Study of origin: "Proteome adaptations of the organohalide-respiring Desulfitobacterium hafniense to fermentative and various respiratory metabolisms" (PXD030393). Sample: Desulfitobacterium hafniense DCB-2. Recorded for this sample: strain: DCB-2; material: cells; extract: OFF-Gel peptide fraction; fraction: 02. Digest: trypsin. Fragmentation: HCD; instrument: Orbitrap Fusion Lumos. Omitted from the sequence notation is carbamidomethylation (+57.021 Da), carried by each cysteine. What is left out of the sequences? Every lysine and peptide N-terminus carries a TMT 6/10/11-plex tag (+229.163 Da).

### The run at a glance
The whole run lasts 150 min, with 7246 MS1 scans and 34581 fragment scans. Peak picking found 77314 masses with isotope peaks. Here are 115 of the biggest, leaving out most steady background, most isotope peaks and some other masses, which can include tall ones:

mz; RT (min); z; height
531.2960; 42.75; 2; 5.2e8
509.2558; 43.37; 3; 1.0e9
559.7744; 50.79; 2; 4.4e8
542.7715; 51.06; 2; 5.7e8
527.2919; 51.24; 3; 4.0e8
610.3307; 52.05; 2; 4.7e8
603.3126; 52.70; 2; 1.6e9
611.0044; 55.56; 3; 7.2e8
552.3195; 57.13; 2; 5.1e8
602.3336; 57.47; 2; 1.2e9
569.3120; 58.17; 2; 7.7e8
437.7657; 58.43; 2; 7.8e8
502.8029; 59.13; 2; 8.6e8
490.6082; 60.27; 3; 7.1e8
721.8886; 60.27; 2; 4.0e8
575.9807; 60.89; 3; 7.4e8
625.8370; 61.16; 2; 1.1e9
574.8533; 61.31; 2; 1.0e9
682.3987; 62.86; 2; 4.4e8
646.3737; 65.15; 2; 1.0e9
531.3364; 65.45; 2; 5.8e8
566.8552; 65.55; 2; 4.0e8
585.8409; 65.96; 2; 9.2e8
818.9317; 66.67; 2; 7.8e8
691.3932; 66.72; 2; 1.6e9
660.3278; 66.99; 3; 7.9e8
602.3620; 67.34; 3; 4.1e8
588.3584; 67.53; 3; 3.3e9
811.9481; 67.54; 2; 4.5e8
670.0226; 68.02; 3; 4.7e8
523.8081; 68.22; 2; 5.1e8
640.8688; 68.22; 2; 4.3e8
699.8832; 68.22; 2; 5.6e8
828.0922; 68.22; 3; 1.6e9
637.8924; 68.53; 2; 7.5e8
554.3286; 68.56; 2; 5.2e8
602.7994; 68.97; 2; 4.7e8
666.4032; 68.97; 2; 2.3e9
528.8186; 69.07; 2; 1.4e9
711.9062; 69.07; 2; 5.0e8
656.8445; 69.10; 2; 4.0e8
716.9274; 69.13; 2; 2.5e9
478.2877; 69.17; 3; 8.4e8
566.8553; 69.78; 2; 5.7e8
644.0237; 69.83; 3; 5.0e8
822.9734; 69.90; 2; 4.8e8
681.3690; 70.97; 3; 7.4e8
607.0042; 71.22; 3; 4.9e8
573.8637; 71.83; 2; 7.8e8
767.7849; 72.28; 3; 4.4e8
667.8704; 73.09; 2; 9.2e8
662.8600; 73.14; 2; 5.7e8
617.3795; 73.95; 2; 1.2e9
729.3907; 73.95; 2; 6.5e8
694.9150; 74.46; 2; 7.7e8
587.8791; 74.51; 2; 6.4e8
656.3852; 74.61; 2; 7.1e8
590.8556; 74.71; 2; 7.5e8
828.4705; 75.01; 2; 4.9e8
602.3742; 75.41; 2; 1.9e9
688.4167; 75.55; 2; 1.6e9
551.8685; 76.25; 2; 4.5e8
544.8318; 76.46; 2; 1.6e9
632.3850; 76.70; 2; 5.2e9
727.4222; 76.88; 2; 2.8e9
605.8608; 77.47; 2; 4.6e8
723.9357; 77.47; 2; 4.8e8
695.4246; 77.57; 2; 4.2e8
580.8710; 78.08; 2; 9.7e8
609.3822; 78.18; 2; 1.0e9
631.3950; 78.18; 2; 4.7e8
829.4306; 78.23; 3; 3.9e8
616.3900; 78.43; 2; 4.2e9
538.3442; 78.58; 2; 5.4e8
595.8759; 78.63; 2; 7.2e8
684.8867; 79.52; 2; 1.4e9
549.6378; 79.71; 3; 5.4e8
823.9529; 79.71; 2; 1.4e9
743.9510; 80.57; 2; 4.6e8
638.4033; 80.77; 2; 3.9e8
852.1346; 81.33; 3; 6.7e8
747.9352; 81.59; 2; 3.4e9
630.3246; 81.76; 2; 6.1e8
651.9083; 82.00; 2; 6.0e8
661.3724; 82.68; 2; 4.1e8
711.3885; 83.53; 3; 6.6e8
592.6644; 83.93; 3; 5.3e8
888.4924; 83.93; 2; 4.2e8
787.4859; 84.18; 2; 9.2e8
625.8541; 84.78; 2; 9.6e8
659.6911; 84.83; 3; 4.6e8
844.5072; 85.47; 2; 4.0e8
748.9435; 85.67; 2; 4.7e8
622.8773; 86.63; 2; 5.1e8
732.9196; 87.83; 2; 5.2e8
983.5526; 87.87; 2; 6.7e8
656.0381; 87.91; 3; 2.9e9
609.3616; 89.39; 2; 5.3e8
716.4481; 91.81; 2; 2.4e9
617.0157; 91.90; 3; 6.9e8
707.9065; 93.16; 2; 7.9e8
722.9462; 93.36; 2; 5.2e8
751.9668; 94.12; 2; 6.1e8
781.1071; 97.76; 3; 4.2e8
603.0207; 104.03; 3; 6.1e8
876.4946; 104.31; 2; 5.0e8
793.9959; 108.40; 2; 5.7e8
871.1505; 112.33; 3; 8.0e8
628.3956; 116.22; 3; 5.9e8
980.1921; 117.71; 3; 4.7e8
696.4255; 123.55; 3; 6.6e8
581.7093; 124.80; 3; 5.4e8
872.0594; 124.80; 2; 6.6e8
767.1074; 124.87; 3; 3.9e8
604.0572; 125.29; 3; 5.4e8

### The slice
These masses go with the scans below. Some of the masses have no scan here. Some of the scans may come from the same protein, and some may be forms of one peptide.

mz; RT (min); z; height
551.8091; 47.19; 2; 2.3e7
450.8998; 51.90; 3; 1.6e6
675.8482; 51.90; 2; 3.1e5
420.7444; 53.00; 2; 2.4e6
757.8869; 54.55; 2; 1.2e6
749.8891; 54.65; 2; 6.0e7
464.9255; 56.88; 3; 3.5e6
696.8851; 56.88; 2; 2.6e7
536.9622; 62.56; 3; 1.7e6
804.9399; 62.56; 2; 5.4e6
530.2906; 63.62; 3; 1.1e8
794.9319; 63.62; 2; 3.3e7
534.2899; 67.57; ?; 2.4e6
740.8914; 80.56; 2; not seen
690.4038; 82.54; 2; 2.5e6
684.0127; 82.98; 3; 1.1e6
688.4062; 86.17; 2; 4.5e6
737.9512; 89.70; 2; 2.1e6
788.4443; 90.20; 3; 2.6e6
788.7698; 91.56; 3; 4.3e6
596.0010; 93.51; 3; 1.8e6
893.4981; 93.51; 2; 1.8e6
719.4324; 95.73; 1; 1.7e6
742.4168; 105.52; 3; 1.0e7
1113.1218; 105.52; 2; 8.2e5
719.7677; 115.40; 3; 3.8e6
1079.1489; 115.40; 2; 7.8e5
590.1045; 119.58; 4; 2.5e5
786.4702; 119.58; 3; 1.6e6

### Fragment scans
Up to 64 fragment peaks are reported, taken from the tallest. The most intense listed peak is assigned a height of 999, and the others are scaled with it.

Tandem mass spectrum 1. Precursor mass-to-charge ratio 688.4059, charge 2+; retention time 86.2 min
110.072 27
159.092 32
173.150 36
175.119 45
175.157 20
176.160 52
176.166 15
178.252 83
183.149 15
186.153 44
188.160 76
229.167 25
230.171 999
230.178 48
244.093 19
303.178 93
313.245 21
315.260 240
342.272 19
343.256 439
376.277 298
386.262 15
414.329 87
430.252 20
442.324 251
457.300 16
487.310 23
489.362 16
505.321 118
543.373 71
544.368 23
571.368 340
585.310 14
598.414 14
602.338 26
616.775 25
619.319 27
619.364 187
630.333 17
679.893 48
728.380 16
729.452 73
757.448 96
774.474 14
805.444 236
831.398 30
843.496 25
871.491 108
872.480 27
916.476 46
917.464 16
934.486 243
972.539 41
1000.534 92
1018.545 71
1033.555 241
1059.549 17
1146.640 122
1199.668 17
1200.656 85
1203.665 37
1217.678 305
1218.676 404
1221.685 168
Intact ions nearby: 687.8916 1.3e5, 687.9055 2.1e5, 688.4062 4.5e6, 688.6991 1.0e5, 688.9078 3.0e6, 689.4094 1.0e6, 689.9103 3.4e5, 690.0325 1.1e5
Assigned peaks: y(1) +K at 376.277; y(2) +E at 505.321; y(3) +N at 619.364; y(4) +W at 805.444; y(5) +E at 934.486; y(6) +V at 1033.555; b(1) +L at 343.256; b(2) +V at 442.324; b(3) +E at 571.368; b(4) +W at 757.448; b(5) +N at 871.491; b(6) +E at 1000.534; y(2)-H2O at 487.310; y(3)-NH3 at 602.338; y(5)-H2O at 916.476; y(5)-NH3 at 917.464; a(1) at 315.260; a(2) at 414.329; a(3) at 543.373; a(4) at 729.452; a(5) at 843.496; a(6) at 972.539; parent-NH3^2+ at 679.893; NE internal at 244.093; imm(W) at 159.092; whole tag at 230.171
Best candidate: LVEWNEK
Confidence in the match: 99%

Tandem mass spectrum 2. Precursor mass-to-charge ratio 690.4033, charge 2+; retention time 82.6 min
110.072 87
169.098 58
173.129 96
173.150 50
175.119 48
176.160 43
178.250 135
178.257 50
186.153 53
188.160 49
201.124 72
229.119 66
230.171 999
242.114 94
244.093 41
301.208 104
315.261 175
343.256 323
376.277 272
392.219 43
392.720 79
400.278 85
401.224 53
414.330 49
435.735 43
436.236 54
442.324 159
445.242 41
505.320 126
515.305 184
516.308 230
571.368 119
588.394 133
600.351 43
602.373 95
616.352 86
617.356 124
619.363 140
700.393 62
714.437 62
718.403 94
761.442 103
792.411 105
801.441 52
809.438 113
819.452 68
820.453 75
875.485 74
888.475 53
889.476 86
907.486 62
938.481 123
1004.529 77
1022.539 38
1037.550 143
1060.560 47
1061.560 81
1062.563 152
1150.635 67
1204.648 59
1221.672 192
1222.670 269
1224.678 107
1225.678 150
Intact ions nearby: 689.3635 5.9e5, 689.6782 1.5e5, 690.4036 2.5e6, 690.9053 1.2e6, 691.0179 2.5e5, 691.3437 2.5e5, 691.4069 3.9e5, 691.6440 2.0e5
Relative to scan 1, the neutral mass is about 3.99 Da heavier. Recurring here: scan 1's b(1), b(2), b(3), y(1), y(2) and y(3). Shifted by that mass: scan 1's b(4) to 761.442, b(5) to 875.485, b(6) to 1004.529, y(4) to 809.438, y(5) to 938.481.
Assigned peaks: y(1) +K at 376.277; y(2) +E at 505.320; y(3) +N at 619.363; y(4) +W(+3.99) at 809.438; y(5) +E at 938.481; y(6) +V at 1037.550; b(1) +L at 343.256; b(2) +V at 442.324; b(3) +E at 571.368; b(4) +W(+3.99) at 761.442; b(5) +N at 875.485; b(6) +E at 1004.529; y(4)-NH3 at 792.411; a(1) at 315.261; a(2) at 414.330; whole tag at 230.171
Best candidate: LVEW(+3.99)NEK
Confidence in the match: 90%

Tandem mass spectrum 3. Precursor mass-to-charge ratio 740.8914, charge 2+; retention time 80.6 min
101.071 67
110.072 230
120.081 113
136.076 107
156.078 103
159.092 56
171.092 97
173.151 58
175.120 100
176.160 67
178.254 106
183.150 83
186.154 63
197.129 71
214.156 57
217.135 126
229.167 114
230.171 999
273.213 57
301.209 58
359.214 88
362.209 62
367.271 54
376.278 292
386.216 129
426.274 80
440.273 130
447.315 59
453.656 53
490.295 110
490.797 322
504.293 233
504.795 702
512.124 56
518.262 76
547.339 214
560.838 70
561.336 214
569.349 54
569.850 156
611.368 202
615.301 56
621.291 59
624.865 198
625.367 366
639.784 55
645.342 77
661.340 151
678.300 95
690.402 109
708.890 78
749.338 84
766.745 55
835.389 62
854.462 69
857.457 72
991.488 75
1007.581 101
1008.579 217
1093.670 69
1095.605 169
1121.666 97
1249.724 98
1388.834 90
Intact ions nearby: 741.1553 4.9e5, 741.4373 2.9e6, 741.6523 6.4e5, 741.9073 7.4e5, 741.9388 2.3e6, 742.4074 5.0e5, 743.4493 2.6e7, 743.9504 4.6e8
Assigned peaks: -
Best candidate: unknown

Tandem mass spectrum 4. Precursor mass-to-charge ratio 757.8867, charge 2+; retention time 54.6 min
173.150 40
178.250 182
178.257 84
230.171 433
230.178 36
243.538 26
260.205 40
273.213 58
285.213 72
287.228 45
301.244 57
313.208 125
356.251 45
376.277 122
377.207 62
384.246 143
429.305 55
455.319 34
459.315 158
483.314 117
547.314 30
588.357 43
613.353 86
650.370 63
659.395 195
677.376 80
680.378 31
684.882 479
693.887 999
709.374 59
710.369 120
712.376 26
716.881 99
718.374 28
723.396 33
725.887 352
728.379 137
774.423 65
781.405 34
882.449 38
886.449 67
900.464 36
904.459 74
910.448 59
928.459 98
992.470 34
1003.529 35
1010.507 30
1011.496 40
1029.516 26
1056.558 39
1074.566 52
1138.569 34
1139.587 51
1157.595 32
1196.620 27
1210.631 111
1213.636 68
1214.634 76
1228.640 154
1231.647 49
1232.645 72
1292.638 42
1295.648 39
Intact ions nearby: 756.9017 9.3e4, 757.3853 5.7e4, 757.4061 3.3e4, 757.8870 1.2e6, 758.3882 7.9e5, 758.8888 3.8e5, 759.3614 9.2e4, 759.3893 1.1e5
Assigned peaks: -
Best candidate: none found

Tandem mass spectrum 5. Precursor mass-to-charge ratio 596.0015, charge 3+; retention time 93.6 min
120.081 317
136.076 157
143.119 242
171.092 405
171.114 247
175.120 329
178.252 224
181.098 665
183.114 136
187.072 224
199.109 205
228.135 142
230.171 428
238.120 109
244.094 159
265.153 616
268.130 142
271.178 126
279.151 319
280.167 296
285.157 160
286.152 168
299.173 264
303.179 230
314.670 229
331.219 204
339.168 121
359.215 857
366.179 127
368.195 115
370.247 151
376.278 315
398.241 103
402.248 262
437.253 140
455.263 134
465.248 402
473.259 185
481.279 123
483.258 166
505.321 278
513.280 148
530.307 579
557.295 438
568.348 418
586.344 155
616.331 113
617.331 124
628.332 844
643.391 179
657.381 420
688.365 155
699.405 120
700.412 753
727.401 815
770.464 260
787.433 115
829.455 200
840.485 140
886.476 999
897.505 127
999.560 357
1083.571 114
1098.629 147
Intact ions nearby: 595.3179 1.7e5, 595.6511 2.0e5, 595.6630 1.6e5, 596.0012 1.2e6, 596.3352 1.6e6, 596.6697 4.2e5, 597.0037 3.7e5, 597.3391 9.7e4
Assigned peaks: y(1) +K at 376.278; y(2) +E at 505.321; b(2) +QD at 473.259; b(3) +I at 586.344; b(4) +A at 657.381; b(5) +L at 770.464; imm(F) at 120.081; imm(Y) at 136.076; whole tag at 230.171
Best candidate: QDIALFNSYEK
Confidence in the match: 90%

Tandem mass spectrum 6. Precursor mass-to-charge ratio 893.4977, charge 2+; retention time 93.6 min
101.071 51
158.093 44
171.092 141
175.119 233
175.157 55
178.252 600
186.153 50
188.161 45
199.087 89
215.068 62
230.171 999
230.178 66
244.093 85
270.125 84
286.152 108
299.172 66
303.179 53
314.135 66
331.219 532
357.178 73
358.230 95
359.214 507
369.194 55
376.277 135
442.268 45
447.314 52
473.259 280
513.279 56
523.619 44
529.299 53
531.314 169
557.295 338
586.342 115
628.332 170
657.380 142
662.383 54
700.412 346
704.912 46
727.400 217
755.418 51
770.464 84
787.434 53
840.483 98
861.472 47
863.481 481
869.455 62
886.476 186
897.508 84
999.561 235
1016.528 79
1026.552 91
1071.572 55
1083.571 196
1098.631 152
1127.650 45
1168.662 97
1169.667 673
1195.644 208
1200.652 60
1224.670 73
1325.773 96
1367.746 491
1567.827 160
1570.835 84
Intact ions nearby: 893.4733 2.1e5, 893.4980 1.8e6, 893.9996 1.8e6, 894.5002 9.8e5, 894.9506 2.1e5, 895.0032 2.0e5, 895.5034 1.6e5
The same neutral mass as scan 5, at another charge and at about the same time. Recurring here: scan 5's b(2), b(3), b(4), b(5) and y(1).
Assigned peaks: y(1) +K at 376.277; y(4) +SYE at 755.418; y(5) +N at 869.455; y(6) +F at 1016.528; y(8) +AL at 1200.652; b(1) +Q at 358.230; b(2) +D at 473.259; b(3) +I at 586.342; b(4) +A at 657.380; b(5) +L at 770.464; imm(Q) at 101.071; whole tag at 230.171
Best candidate: QDIALFNSYEK
Confidence in the match: 90%

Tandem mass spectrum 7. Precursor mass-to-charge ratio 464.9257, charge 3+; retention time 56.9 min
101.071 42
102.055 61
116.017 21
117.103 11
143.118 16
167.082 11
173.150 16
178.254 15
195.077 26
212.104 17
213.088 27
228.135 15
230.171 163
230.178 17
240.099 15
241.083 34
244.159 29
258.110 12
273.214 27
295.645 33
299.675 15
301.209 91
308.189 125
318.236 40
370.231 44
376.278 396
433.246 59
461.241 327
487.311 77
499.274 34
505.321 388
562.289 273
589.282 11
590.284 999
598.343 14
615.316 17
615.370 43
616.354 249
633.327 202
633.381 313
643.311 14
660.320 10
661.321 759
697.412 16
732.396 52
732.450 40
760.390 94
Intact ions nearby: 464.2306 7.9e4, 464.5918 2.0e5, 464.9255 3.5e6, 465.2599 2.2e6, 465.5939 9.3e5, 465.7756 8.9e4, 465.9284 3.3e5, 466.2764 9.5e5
Assigned peaks: y(1) +K at 376.278; y(2) +E at 505.321; y(3) +Q at 633.381; y(4) +V at 732.450; b(1) +A at 301.209; b(2) +C at 461.241; b(3) +E at 590.284; b(4) +A at 661.321; b(5) +V at 760.390; y(2)-H2O at 487.311; y(2)-H2O^2+ at 244.159; y(3)-H2O at 615.370; y(3)-NH3 at 616.354; y(3)-H2O^2+ at 308.189; b(4)-H2O at 643.311; a(1) at 273.214; a(2) at 433.246; a(3) at 562.289; a(4) at 633.327; a(5) at 732.396; VQ internal at 228.135; QE-H2O internal at 240.099; QE internal at 258.110; imm(Q) at 101.071; imm(E) at 102.055; whole tag at 230.171
Best candidate: ACEAVQEK
Confidence in the match: 99%

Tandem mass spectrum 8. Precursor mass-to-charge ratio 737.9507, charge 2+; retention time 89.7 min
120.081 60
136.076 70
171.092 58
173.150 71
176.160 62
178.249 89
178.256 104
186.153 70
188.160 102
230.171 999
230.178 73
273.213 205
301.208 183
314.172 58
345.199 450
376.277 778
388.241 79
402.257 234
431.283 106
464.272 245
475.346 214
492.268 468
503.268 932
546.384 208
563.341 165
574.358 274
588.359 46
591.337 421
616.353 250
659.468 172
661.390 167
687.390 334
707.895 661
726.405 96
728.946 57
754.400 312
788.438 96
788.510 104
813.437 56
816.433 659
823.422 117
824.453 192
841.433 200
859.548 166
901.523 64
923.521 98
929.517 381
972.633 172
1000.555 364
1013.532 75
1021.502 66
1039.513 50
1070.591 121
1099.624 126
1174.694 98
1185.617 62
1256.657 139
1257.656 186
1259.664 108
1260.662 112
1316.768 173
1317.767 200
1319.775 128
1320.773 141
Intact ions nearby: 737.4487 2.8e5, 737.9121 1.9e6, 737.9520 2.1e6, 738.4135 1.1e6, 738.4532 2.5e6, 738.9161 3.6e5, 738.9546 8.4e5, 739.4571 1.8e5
Assigned peaks: y(1) +K at 376.277; y(2) +V at 475.346; y(3) +A at 546.384; y(4) +L at 659.468; y(5) +E at 788.510; y(6) +A at 859.548; y(7) +I at 972.633; y(9) +SD at 1174.694; b(1) +A at 301.208; b(2) +S at 388.241; b(3) +D at 503.268; b(4) +I at 616.353; b(5) +A at 687.390; b(6) +E at 816.433; b(7) +L at 929.517; b(8) +A at 1000.555; b(9) +V at 1099.624; a(1) at 273.213; a(4) at 588.359; a(6) at 788.438; a(7) at 901.523; parent-H2O^2+ at 728.946; IAE internal at 314.172; whole tag at 230.171
Best candidate: ASDIAELAVK
Confidence in the match: 99%

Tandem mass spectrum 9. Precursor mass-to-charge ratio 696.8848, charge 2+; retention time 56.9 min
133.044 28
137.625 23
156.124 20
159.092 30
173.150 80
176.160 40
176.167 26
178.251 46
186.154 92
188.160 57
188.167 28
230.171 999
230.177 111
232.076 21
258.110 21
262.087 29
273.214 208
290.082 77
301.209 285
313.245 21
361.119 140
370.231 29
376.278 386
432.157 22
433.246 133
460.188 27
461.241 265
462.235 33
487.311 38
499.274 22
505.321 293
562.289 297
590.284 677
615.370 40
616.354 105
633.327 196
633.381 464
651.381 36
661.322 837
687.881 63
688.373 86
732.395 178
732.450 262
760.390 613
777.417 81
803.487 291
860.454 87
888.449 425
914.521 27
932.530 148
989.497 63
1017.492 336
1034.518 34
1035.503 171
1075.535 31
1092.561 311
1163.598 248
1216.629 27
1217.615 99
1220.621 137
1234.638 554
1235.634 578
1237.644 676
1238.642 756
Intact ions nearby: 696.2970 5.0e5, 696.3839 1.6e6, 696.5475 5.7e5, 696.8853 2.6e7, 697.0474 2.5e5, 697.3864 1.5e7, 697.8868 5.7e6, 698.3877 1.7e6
Same neutral mass as scan 7, at another charge and at about the same time. Recurring here: scan 7's b(2), b(3), b(4), b(5), y(1), y(2), y(3) and y(4).
Assigned peaks: y(1) +K at 376.278; y(2) +E at 505.321; y(3) +Q at 633.381; y(4) +V at 732.450; y(5) +A at 803.487; y(6) +E at 932.530; y(7) +C at 1092.561; b(1) +A at 301.209; b(2) +C at 461.241; b(3) +E at 590.284; b(4) +A at 661.322; b(5) +V at 760.390; b(6) +Q at 888.449; b(7) +E at 1017.492; y(2)-H2O at 487.311; y(3)-H2O at 615.370; y(3)-NH3 at 616.354; y(6)-H2O at 914.521; y(7)-NH3 at 1075.535; a(1) at 273.214; a(2) at 433.246; a(3) at 562.289; a(4) at 633.327; a(5) at 732.395; a(6) at 860.454; a(7) at 989.497; parent-H2O^2+ at 687.881; parent-NH3^2+ at 688.373; QE internal at 258.110; CE-CO internal at 262.087; CE internal at 290.082; CEA internal at 361.119; CEAV internal at 460.188; imm(C(cam)) at 133.044; whole tag at 230.171
Best candidate: ACEAVQEK
Confidence in the match: 99%

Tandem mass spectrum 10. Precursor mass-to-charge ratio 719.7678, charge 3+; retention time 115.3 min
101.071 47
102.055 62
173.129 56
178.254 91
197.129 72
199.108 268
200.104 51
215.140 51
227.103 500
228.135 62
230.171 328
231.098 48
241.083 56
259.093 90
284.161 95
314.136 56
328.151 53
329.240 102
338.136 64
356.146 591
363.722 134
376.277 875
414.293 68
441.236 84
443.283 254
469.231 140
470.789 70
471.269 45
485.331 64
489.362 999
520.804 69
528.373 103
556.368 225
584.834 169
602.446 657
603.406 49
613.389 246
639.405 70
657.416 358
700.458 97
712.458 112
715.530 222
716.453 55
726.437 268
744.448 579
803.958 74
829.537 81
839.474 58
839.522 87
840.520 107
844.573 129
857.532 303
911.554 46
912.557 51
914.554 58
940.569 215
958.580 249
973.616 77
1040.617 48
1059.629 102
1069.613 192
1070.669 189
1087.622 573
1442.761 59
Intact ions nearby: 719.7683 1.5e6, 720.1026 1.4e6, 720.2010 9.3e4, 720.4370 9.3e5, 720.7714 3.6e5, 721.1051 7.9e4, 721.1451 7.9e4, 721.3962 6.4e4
Assigned peaks: y(1) +K at 376.277; y(2) +L at 489.362; y(3) +I at 602.446; y(4) +I at 715.530; y(5) +E at 844.573; y(6) +E at 973.616; y(7) +P at 1070.669; b(1) +V at 329.240; b(2) +N at 443.283; b(3) +L at 556.368; b(4) +T at 657.416; b(5) +S at 744.448; b(6) +I at 857.532; b(7) +T at 958.580; b(8) +E at 1087.622; b(11) +PEE at 1442.761; b(4)-H2O at 639.405; b(5)-H2O at 726.437; b(6)-H2O at 839.522; b(7)-H2O at 940.569; b(8)-H2O at 1069.613; a(3) at 528.373; a(5) at 716.453; a(6) at 829.537; a(8) at 1059.629; LT-H2O internal at 197.129; EP-CO internal at 199.108; LT internal at 215.140; EP internal at 227.103; NL internal at 228.135; TE internal at 231.098; EE-H2O internal at 241.083; EE internal at 259.093; TEP internal at 328.151; EPE-H2O internal at 338.136; EPE internal at 356.146; ITEP internal at 441.236; PEEI internal at 469.231; imm(E) at 102.055; whole tag at 230.171
Best candidate: VNLTSITEPEEIILK
Confidence in the match: 99%

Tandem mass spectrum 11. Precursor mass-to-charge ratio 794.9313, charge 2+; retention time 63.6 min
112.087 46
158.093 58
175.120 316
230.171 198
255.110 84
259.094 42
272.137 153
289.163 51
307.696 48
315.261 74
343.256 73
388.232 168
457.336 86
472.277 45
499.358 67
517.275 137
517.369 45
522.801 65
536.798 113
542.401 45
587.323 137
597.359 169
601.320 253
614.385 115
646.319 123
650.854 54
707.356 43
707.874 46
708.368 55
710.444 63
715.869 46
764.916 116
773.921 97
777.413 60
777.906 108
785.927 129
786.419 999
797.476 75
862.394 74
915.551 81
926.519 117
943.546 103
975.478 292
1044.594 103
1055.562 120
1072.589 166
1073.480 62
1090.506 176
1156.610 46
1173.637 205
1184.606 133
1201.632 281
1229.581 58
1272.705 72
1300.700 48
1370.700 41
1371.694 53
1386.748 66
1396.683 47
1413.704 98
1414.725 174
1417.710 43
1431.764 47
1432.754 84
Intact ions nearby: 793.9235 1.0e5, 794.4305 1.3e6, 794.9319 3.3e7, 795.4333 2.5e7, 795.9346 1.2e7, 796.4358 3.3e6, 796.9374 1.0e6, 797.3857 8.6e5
Assigned peaks: y(1) +R at 175.120; y(2) +N at 289.163; y(3) +V at 388.232; y(4) +E at 517.275; y(5) +E at 646.319; y(7) +SE at 862.394; y(8) +L at 975.478; y(9) +D at 1090.506; b(1) +I at 343.256; b(2) +R at 499.358; b(3) +D at 614.385; b(6) +LSE at 943.546; b(6)^2+ at 472.277; b(7) +E at 1072.589; b(7)^2+ at 536.798; b(8) +E at 1201.632; b(8)^2+ at 601.320; b(9) +V at 1300.700; b(9)^2+ at 650.854; b(10)^2+ +N at 707.874; y(1)-NH3 at 158.093; y(2)-NH3 at 272.137; y(9)-NH3 at 1073.480; y(10)-NH3 at 1229.581; b(3)-NH3 at 597.359; b(4)-NH3 at 710.444; b(5)-NH3 at 797.476; b(6)-NH3 at 926.519; b(7)-NH3 at 1055.562; b(8)-NH3 at 1184.606; a(1) at 315.261; a(6) at 915.551; a(7) at 1044.594; a(8) at 1173.637; a(9) at 1272.705; parent-H2O^2+ at 785.927; parent-NH3^2+ at 786.419; EE internal at 259.094; imm(R-NH3) at 112.087; whole tag at 230.171
Best candidate: IRDLSEEEVNR
Confidence in the match: 99%

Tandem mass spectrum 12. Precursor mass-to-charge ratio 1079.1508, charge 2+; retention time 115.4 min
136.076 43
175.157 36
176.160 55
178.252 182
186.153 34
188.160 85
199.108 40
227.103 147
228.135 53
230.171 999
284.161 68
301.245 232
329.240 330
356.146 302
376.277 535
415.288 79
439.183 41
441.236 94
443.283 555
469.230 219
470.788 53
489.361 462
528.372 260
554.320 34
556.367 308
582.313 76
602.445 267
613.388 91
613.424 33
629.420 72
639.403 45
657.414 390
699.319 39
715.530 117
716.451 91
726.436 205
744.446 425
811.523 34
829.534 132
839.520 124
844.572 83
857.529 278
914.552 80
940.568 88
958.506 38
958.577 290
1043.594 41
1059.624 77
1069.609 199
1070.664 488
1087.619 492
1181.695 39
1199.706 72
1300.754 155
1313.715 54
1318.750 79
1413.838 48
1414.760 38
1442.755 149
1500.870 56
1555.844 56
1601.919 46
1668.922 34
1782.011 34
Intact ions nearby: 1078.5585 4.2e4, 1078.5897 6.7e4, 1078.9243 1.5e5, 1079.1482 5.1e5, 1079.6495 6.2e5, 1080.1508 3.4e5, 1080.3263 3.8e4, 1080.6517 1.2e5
Same neutral mass as scan 10, at another charge and at about the same time. The peaks in common include that scan's b(8), b(11), y(1), y(2), y(3), y(4), y(5) and y(7).
Assigned peaks: y(1) +K at 376.277; y(2) +L at 489.361; y(3) +I at 602.445; y(4) +I at 715.530; y(5) +E at 844.572; y(7) +PE at 1070.664; y(8) +E at 1199.706; y(9) +T at 1300.754; y(10) +I at 1413.838; y(11) +S at 1500.870; y(12) +T at 1601.919; b(1) +V at 329.240; b(2) +N at 443.283; b(3) +L at 556.367; b(4) +T at 657.414; b(5) +S at 744.446; b(6) +I at 857.529; b(7) +T at 958.577; b(8) +E at 1087.619; b(10) +PE at 1313.715; b(11) +E at 1442.755; b(12) +I at 1555.844; b(13) +I at 1668.922; b(14) +L at 1782.011; y(8)-H2O at 1181.695; b(4)-H2O at 639.403; b(5)-H2O at 726.436; b(6)-H2O at 839.520; b(7)-H2O at 940.568; b(8)-H2O at 1069.609; a(1) at 301.245; a(2) at 415.288; a(3) at 528.372; a(4) at 629.420; a(5) at 716.451; a(6) at 829.534; a(8) at 1059.624; a(11) at 1414.760; EP-CO internal at 199.108; EP internal at 227.103; NL internal at 228.135; EPE internal at 356.146; ITEP internal at 441.236; PEEI internal at 469.230; PEEII internal at 582.313; whole tag at 230.171
Best candidate: VNLTSITEPEEIILK
Confidence in the match: 99%

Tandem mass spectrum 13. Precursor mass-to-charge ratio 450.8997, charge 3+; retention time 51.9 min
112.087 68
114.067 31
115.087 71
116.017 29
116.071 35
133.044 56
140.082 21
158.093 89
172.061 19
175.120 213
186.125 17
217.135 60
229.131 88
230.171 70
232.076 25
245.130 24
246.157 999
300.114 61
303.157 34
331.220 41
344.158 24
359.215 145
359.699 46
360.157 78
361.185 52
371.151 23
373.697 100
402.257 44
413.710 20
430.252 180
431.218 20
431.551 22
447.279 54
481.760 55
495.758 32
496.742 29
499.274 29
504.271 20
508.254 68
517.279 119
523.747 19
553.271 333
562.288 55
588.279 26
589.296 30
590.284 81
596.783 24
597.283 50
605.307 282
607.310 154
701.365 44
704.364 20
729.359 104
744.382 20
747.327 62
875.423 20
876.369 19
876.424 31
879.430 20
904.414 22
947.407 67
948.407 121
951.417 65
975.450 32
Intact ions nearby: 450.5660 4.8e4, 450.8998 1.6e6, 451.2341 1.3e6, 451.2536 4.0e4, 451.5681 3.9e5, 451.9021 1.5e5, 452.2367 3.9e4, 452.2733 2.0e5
Assigned peaks: y(1) +R at 175.120; y(2) +A at 246.157; y(3) +D at 361.185; y(4) +F at 508.254; y(5) +P at 605.307; y(5)^2+ at 303.157; y(8)^2+ +ACR at 496.742; b(1) +E at 359.215; b(2) +A at 430.252; b(3) +C at 590.284; b(4)^2+ +R at 373.697; b(6)^2+ +PF at 495.758; b(7)^2+ +D at 553.271; y(1)-NH3 at 158.093; y(2)-NH3 at 229.131; y(3)-NH3 at 344.158; y(5)-NH3 at 588.279; y(6)-NH3 at 744.382; y(7)-NH3 at 904.414; y(8)-NH3 at 975.450; b(4)-NH3 at 729.359; b(5)-NH3^2+ at 413.710; a(1) at 331.220; a(2) at 402.257; a(3) at 562.288; PF-CO internal at 217.135; AC internal at 232.076; PF internal at 245.130; PFD internal at 360.157; imm(R-NH3) at 112.087; imm(C(cam)) at 133.044; whole tag at 230.171
Best candidate: EACRPFDAR
Confidence in the match: 99%

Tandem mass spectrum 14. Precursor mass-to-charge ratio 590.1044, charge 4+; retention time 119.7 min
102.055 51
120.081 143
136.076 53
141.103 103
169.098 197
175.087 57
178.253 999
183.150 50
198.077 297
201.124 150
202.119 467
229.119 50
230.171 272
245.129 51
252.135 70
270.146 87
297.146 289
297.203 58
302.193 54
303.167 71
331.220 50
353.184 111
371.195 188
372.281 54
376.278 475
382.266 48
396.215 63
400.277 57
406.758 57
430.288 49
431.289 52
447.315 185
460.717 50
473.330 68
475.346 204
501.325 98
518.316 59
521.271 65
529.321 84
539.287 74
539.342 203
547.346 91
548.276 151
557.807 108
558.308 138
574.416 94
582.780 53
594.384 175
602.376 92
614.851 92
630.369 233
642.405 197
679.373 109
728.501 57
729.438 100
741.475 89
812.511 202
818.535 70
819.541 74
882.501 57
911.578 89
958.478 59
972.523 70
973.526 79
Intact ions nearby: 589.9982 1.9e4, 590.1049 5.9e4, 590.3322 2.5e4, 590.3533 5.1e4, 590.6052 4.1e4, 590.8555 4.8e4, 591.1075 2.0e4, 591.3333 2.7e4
Assigned peaks: y(1) +K at 376.278; y(2) +V at 475.346; y(3) +V at 574.416; y(5) +PF at 818.535; b(3) +GEI at 529.321; b(4) +L at 642.405; b(5) +V at 741.475; b(6) +A at 812.511; b(7) +V at 911.578; a(3) at 501.325; imm(E) at 102.055; imm(F) at 120.081; whole tag at 230.171
Best candidate: GEILVAVINQGSEPFVVK
Confidence in the match: 99%

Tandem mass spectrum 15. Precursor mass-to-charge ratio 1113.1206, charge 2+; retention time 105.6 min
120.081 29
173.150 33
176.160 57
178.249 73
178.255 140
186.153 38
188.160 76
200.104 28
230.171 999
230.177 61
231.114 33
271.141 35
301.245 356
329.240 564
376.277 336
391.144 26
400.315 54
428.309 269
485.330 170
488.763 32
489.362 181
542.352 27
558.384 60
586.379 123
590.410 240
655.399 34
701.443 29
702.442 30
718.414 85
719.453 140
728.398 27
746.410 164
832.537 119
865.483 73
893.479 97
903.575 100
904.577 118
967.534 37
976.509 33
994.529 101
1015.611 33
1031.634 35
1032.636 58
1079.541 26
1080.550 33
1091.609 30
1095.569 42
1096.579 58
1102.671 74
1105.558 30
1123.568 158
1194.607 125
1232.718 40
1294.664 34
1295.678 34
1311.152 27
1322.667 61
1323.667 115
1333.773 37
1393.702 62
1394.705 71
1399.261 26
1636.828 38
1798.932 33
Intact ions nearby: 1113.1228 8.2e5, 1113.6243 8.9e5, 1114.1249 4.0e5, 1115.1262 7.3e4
Assigned peaks: y(1) +K at 376.277; y(2) +L at 489.362; y(3) +T at 590.410; y(4) +E at 719.453; y(5) +L at 832.537; y(6) +A at 903.575; y(7) +Q at 1031.634; y(8) +A at 1102.671; b(1) +V at 329.240; b(2) +V at 428.309; b(3) +G at 485.330; b(4) +T at 586.379; b(5) +C at 746.410; b(6) +F at 893.479; b(7) +T at 994.529; b(8) +E at 1123.568; b(9) +A at 1194.607; b(10) +Q at 1322.667; b(11) +A at 1393.702; y(4)-H2O at 701.443; b(5)-H2O at 728.398; b(7)-H2O at 976.509; b(8)-H2O at 1105.558; a(1) at 301.245; a(2) at 400.315; a(4) at 558.384; a(5) at 718.414; a(6) at 865.483; a(8) at 1095.569; a(10) at 1294.664; AQ internal at 200.104; AQA internal at 271.141; imm(F) at 120.081; whole tag at 230.171; a(10) 13C at 1295.678; b(11) 13C at 1394.705
Best candidate: VVGTCFTEAQALETLK
Confidence in the match: 99%

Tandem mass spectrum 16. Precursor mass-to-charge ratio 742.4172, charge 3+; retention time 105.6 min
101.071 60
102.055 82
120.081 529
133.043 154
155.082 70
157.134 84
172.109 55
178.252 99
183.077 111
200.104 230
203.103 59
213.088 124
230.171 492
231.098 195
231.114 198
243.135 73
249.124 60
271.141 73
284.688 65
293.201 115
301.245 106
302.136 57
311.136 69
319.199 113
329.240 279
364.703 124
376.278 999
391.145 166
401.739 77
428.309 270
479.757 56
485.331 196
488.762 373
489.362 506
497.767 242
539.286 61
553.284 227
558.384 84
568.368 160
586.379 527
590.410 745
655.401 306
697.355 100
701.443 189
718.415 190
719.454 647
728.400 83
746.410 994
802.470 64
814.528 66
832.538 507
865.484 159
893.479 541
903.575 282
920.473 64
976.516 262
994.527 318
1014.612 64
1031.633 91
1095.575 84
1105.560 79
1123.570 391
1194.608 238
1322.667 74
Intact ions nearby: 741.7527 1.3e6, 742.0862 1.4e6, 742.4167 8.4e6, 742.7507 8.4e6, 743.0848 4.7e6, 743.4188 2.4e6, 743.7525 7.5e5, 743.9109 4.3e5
Same neutral mass as scan 15, in a different charge state and at about the same time. The peaks in common include that scan's b(10), y(1), y(2), y(3), y(4), y(5), y(6) and y(7).
Assigned peaks: y(1) +K at 376.278; y(2) +L at 489.362; y(3) +T at 590.410; y(4) +E at 719.454; y(5) +L at 832.538; y(6) +A at 903.575; y(7) +Q at 1031.633; b(1) +V at 329.240; b(2) +V at 428.309; b(3) +G at 485.331; b(4) +T at 586.379; b(5) +C at 746.410; b(6) +F at 893.479; b(7) +T at 994.527; b(8) +E at 1123.570; b(9) +A at 1194.608; b(10) +Q at 1322.667; y(4)-H2O at 701.443; y(5)-H2O at 814.528; y(7)-NH3 at 1014.612; b(4)-H2O at 568.368; b(5)-H2O at 728.400; b(7)-H2O at 976.516; b(8)-H2O at 1105.560; a(1) at 301.245; a(4) at 558.384; a(5) at 718.415; a(6) at 865.484; a(8) at 1095.575; AQ-CO internal at 172.109; AQ internal at 200.104; TE-CO internal at 203.103; TE-H2O internal at 213.088; TE internal at 231.098; FT-H2O internal at 231.114; LE internal at 243.135; FT internal at 249.124; AQA internal at 271.141; TEA internal at 302.136; imm(Q) at 101.071; imm(E) at 102.055; imm(F) at 120.081; imm(C(cam)) at 133.043; whole tag at 230.171
Best candidate: VVGTCFTEAQALETLK
Confidence in the match: 99%

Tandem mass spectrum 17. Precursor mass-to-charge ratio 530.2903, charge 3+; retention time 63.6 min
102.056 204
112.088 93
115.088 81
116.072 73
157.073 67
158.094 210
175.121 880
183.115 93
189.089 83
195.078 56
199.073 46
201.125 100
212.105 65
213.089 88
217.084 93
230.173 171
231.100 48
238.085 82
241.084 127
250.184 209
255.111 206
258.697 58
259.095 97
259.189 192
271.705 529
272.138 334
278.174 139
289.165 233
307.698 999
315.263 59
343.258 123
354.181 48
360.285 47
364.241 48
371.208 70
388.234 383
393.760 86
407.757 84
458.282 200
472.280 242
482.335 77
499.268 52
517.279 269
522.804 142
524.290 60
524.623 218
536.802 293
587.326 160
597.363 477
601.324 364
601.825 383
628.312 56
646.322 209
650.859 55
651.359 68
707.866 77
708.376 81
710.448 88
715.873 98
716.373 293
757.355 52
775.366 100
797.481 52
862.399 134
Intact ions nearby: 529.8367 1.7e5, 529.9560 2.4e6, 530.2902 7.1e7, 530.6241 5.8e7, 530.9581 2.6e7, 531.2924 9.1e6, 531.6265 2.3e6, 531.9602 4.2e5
The same neutral mass as scan 11, in a different charge state and at about the same time. The peaks in common include scan 11's b(8)^2+, b(9)^2+, y(1), y(2), y(3), y(4), y(5) and y(7).
Assigned peaks: y(1) +R at 175.121; y(2) +N at 289.165; y(3) +V at 388.234; y(4) +E at 517.279; y(5) +E at 646.322; y(6) +E at 775.366; y(7) +S at 862.399; b(1) +I at 343.258; b(2)^2+ +R at 250.184; b(3)^2+ +D at 307.698; b(4)^2+ +L at 364.241; b(5)^2+ +S at 407.757; b(6)^2+ +E at 472.280; b(7)^2+ +E at 536.802; b(8)^2+ +E at 601.324; b(9)^2+ +V at 650.859; y(1)-NH3 at 158.094; y(2)-NH3 at 272.138; y(3)-NH3 at 371.208; y(4)-H2O at 499.268; y(5)-H2O at 628.312; y(6)-H2O at 757.355; b(2)-NH3 at 482.335; b(3)-NH3 at 597.363; b(4)-NH3 at 710.448; b(5)-NH3 at 797.481; a(1) at 315.263; parent-H2O^3+ at 524.290; parent-NH3^3+ at 524.623; LS-H2O internal at 183.115; SE-CO internal at 189.089; SE-H2O internal at 199.073; LS internal at 201.125; SE internal at 217.084; EE-CO internal at 231.100; EE-H2O internal at 241.084; EE internal at 259.095; imm(E) at 102.056; imm(R-NH3) at 112.088; whole tag at 230.173; b(8)^2+ 13C at 601.825; b(9)^2+ 13C at 651.359
Best candidate: IRDLSEEEVNR
Confidence in the match: 99%

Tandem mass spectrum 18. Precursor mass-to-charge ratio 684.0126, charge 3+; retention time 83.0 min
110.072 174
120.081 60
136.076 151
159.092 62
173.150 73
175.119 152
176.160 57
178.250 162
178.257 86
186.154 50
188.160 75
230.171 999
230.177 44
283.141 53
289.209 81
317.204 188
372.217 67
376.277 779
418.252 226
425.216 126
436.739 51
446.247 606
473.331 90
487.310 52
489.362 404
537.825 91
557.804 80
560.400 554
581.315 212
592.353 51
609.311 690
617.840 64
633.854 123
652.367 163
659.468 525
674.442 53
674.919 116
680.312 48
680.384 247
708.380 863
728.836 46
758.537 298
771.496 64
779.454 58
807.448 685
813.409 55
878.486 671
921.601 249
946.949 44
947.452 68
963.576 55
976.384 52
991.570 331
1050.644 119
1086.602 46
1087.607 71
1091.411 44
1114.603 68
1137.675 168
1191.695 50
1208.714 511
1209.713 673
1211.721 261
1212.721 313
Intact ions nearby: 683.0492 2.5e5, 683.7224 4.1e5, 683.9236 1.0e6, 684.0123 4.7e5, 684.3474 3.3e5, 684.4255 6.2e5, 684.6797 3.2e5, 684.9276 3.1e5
Assigned peaks: y(1) +R at 175.119; y(3) +YS at 425.216; y(7) at 976.384; y(8) +D at 1091.411; b(5)^2+ at 537.825; b(6)^2+ +C at 617.840; b(9)^2+ +FED at 813.409; imm(F) at 120.081; imm(Y) at 136.076; whole tag at 230.171
Best candidate: KVCLDCFEDYSR
Confidence in the match: 70%
Probable co-eluting peptide: SEYVVAIK (2+), giving y(1) at 376.277; b(2) at 446.247; y(2) at 489.362; y(3) at 560.400; b(3) at 609.311; y(4) at 659.468; b(4) at 708.380; y(5) at 758.537; b(5) at 807.448; b(6) at 878.486; y(6) at 921.601; b(7) at 991.570; y(7) at 1050.644

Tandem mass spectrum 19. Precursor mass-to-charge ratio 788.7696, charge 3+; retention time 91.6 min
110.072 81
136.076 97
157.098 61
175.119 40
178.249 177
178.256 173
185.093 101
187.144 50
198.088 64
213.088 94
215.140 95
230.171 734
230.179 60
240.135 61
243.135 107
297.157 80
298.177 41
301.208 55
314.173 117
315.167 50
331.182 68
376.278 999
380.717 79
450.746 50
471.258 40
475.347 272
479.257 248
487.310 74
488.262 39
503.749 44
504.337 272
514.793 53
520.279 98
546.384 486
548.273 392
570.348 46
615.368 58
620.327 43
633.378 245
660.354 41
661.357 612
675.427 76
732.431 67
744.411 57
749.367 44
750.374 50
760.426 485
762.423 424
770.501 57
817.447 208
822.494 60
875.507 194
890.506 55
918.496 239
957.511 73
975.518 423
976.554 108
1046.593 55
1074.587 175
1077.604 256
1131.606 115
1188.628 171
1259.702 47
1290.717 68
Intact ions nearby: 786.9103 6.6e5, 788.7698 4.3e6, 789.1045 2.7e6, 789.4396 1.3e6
Assigned peaks: y(1) +K at 376.278; y(2) +Q at 504.337; y(3) +Q(+0.98) at 633.378; y(4) +E at 762.423; y(5) +L at 875.507; y(6) +T at 976.554; y(7) +T at 1077.604; y(10) +GGV at 1290.717; b(1) +A at 301.208; b(3) +SC at 548.273; b(4) +I at 661.357; b(5) +V at 760.426; b(6) +G at 817.447; b(7) +T at 918.496; b(8) +G at 975.518; b(9) +V at 1074.587; b(10) +G at 1131.606; b(11) +G at 1188.628; y(2)-NH3 at 487.310; y(3)-H2O at 615.368; y(4)-H2O at 744.411; b(8)-H2O at 957.511; a(3) at 520.279; a(5) at 732.431; a(7) at 890.506; a(9) at 1046.593; VG internal at 157.098; TL-CO internal at 187.144; TL internal at 215.140; LE internal at 243.135; VGTG internal at 315.167; whole tag at 230.171
Best candidate: ASCIVGTGVGGVTTLEQ(+0.98)QK
Confidence in the match: 99%

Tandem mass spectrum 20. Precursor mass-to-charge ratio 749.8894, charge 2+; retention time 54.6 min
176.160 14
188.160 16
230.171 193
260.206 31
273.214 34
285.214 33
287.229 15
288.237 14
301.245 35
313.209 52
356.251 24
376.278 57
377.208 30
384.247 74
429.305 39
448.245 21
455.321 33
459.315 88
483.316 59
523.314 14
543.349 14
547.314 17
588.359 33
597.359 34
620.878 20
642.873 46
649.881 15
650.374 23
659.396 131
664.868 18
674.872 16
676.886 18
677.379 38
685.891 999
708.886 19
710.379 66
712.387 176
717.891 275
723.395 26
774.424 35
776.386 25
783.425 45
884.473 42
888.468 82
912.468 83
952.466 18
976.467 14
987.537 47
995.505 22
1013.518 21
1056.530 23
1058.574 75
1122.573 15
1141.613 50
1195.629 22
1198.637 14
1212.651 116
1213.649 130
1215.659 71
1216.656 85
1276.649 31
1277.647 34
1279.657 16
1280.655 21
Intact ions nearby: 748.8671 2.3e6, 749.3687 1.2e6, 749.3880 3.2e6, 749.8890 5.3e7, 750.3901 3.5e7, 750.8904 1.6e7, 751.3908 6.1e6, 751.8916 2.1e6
Assigned peaks: -
Best candidate: no reliable match

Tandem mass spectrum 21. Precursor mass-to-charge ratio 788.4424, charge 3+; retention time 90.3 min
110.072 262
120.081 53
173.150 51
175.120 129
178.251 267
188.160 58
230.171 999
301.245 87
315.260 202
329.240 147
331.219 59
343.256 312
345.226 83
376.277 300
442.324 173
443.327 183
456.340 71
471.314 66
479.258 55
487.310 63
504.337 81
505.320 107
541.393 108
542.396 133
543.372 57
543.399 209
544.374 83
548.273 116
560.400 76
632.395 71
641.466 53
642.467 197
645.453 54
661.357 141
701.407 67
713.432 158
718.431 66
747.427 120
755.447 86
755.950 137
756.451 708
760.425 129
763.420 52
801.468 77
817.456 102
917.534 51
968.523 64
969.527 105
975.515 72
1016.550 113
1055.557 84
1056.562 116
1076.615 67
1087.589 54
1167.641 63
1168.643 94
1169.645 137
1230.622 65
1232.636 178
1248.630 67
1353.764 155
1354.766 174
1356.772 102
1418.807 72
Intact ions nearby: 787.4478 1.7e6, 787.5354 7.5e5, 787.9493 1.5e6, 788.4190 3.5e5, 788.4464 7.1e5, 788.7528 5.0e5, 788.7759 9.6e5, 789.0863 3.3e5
Against scan 19, the neutral mass is about 0.98 Da lighter. Recurring here: scan 19's b(3), b(4), b(5), b(8), y(1) and y(2). Moved by the same mass: scan 19's y(3) to 632.395, y(7) to 1076.615.
Assigned peaks: y(1) +K at 376.277; y(2) +Q at 504.337; y(3) +Q at 632.395; y(7) at 1076.615; b(3) +ASC at 548.273; b(4) +I at 661.357; b(5) +V at 760.425; b(8) +GTG at 975.515; y(2)-NH3 at 487.310; whole tag at 230.171
Best candidate: ASCIVGTGVGGVTTLEQQK
Confidence in the match: 90%

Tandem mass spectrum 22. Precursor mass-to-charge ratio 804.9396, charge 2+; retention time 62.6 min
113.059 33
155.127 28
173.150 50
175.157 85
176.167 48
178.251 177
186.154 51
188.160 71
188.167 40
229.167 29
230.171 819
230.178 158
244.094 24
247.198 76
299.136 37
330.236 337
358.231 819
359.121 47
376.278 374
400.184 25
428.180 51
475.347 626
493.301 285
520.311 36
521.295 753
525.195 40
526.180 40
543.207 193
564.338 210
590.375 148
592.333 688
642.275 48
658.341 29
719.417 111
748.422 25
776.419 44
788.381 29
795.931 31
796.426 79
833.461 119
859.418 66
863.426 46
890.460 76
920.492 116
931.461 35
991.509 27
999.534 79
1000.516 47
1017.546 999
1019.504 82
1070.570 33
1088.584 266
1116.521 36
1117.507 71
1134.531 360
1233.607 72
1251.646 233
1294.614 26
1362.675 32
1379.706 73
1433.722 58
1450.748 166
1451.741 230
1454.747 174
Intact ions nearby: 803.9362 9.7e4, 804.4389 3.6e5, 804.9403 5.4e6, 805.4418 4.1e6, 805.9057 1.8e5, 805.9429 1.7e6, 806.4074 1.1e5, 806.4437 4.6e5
Assigned peaks: y(1) +K at 376.278; y(2) +V at 475.347; y(3) +D at 590.375; y(4) +E at 719.417; y(5) +N at 833.461; y(6) +S at 920.492; y(7) +P at 1017.546; y(8) +A at 1088.584; y(9) +Y at 1251.646; b(1) +Q at 358.231; b(2) +Y at 521.295; b(3) +A at 592.333; b(5) +PS at 776.419; b(6) +N at 890.460; b(7) +E at 1019.504; b(8) +D at 1134.531; b(9) +V at 1233.607; y(7)-H2O at 999.534; y(7)-NH3 at 1000.516; y(8)-H2O at 1070.570; b(8)-H2O at 1116.521; b(8)-NH3 at 1117.507; a(1) at 330.236; a(2) at 493.301; a(3) at 564.338; a(5) at 748.422; a(7) at 991.509; parent-H2O^2+ at 795.931; parent-NH3^2+ at 796.426; NE internal at 244.094; PSN internal at 299.136; NED internal at 359.121; PSNE internal at 428.180; PSNED internal at 543.207; PSNEDV internal at 642.275; whole tag at 230.171
Best candidate: QYAPSNEDVK
Confidence in the match: 99%

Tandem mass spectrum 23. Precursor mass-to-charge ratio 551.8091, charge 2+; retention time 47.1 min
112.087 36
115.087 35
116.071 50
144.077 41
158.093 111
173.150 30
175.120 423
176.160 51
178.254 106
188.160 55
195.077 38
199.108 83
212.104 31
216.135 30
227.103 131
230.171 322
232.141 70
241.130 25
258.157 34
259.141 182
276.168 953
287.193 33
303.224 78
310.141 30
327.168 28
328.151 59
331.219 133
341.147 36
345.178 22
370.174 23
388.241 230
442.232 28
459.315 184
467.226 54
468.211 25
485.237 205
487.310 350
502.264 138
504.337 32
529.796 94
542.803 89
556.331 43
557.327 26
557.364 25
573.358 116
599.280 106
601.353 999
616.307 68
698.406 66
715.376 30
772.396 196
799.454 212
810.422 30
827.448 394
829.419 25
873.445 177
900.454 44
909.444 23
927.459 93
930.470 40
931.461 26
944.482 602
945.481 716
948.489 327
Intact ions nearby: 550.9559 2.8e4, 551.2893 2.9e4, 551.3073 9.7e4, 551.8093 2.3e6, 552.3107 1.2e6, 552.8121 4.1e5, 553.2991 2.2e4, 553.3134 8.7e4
Assigned peaks: y(1) +R at 175.120; y(2) +T at 276.168; y(4) +PE at 502.264; y(5) +N at 616.307; y(6) +V at 715.376; y(7) +G at 772.396; b(1) +T at 331.219; b(2) +G at 388.241; b(3) +V at 487.310; b(4) +N at 601.353; b(5) +P at 698.406; b(6) +E at 827.448; y(1)-NH3 at 158.093; y(2)-H2O at 258.157; y(2)-NH3 at 259.141; y(4)-NH3 at 485.237; y(5)-NH3 at 599.280; b(6)-NH3 at 810.422; a(1) at 303.224; a(3) at 459.315; a(4) at 573.358; a(6) at 799.454; parent-H2O^2+ at 542.803; PE-CO internal at 199.108; NP internal at 212.104; PE internal at 227.103; PET-H2O internal at 310.141; PET internal at 328.151; NPE internal at 341.147; imm(R-NH3) at 112.087; whole tag at 230.171
Best candidate: TGVNPETR
Confidence in the match: 99%

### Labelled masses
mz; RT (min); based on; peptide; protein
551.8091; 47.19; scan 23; TGVNPETR; rpsM
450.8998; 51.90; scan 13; EACRPFDAR; 3-oxoacyl-[acyl-carrier-protein] synthase 2 (B8FRS0)
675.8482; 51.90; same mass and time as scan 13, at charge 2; EACRPFDAR; 3-oxoacyl-[acyl-carrier-protein] synthase 2 (B8FRS0)
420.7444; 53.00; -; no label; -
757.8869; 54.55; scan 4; no label; -
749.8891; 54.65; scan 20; no label; -
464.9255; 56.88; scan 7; ACEAVQEK; Formylmethanofuran dehydrogenase subunit E region (B8G1P0)
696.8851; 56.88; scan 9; ACEAVQEK; Formylmethanofuran dehydrogenase subunit E region (B8G1P0)
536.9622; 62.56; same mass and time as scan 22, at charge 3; QYAPSNEDVK; Abortive phage infection protein C-terminal domain-containing protein (B8FXD1)
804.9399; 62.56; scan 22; QYAPSNEDVK; Abortive phage infection protein C-terminal domain-containing protein (B8FXD1)
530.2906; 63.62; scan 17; IRDLSEEEVNR; rpsM
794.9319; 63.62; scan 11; IRDLSEEEVNR; rpsM
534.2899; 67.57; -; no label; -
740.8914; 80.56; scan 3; no label; -
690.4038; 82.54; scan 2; LVEW(+3.99)NEK; rsmG
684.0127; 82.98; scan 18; KVCLDCFEDYSR (uncertain); Formylmethanofuran dehydrogenase subunit E region (B8G1P0), if the peptide is right
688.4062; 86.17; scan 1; LVEWNEK; rsmG
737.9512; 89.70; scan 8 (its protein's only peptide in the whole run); ASDIAELAVK; Transcriptional regulator, MerR family (B8FRZ8) (rests on one peptide)
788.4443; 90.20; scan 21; ASCIVGTGVGGVTTLEQQK; 3-oxoacyl-[acyl-carrier-protein] synthase 2 (B8FRS0)
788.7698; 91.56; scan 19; ASCIVGTGVGGVTTLEQ(+0.98)QK; 3-oxoacyl-[acyl-carrier-protein] synthase 2 (B8FRS0)
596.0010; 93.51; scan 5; QDIALFNSYEK; Abortive phage infection protein C-terminal domain-containing protein (B8FXD1)
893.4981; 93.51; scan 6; QDIALFNSYEK; Abortive phage infection protein C-terminal domain-containing protein (B8FXD1)
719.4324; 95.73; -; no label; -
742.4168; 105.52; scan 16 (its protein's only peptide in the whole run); VVGTCFTEAQALETLK; Transcriptional regulatory protein (B8G181) (rests on one peptide)
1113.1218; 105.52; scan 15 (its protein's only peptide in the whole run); VVGTCFTEAQALETLK; Transcriptional regulatory protein (B8G181) (rests on one peptide)
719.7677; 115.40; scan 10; VNLTSITEPEEIILK; rsmG
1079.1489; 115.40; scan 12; VNLTSITEPEEIILK; rsmG
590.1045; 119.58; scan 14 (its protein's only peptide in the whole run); GEILVAVINQGSEPFVVK; dut (rests on one peptide)
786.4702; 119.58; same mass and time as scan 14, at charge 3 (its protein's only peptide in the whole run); GEILVAVINQGSEPFVVK; dut (rests on one peptide)

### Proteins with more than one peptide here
- Scans 1, 2, 10 and 12: 2 peptides of Ribosomal RNA small subunit methyltransferase G (rsmG, Q24MA0). These scans cover residues 36-57 of its 239 residues.
- Scans 5, 6 and 22: 2 peptides of Abortive phage infection protein C-terminal domain-containing protein (Dhaf_2826, B8FXD1). These scans cover residues 128-137 and 186-196 of its 659 residues.
- Scans 11, 17 and 23: 2 peptides of Small ribosomal subunit protein uS13 (rpsM, B8G1Z1). These scans cover residues 37-55 of its 123 residues.
- Scans 13, 19 and 21: 2 peptides of 3-oxoacyl-[acyl-carrier-protein] synthase 2 (Dhaf_3814, B8FRS0). These scans cover residues 101-119 and 218-226 of its 412 residues.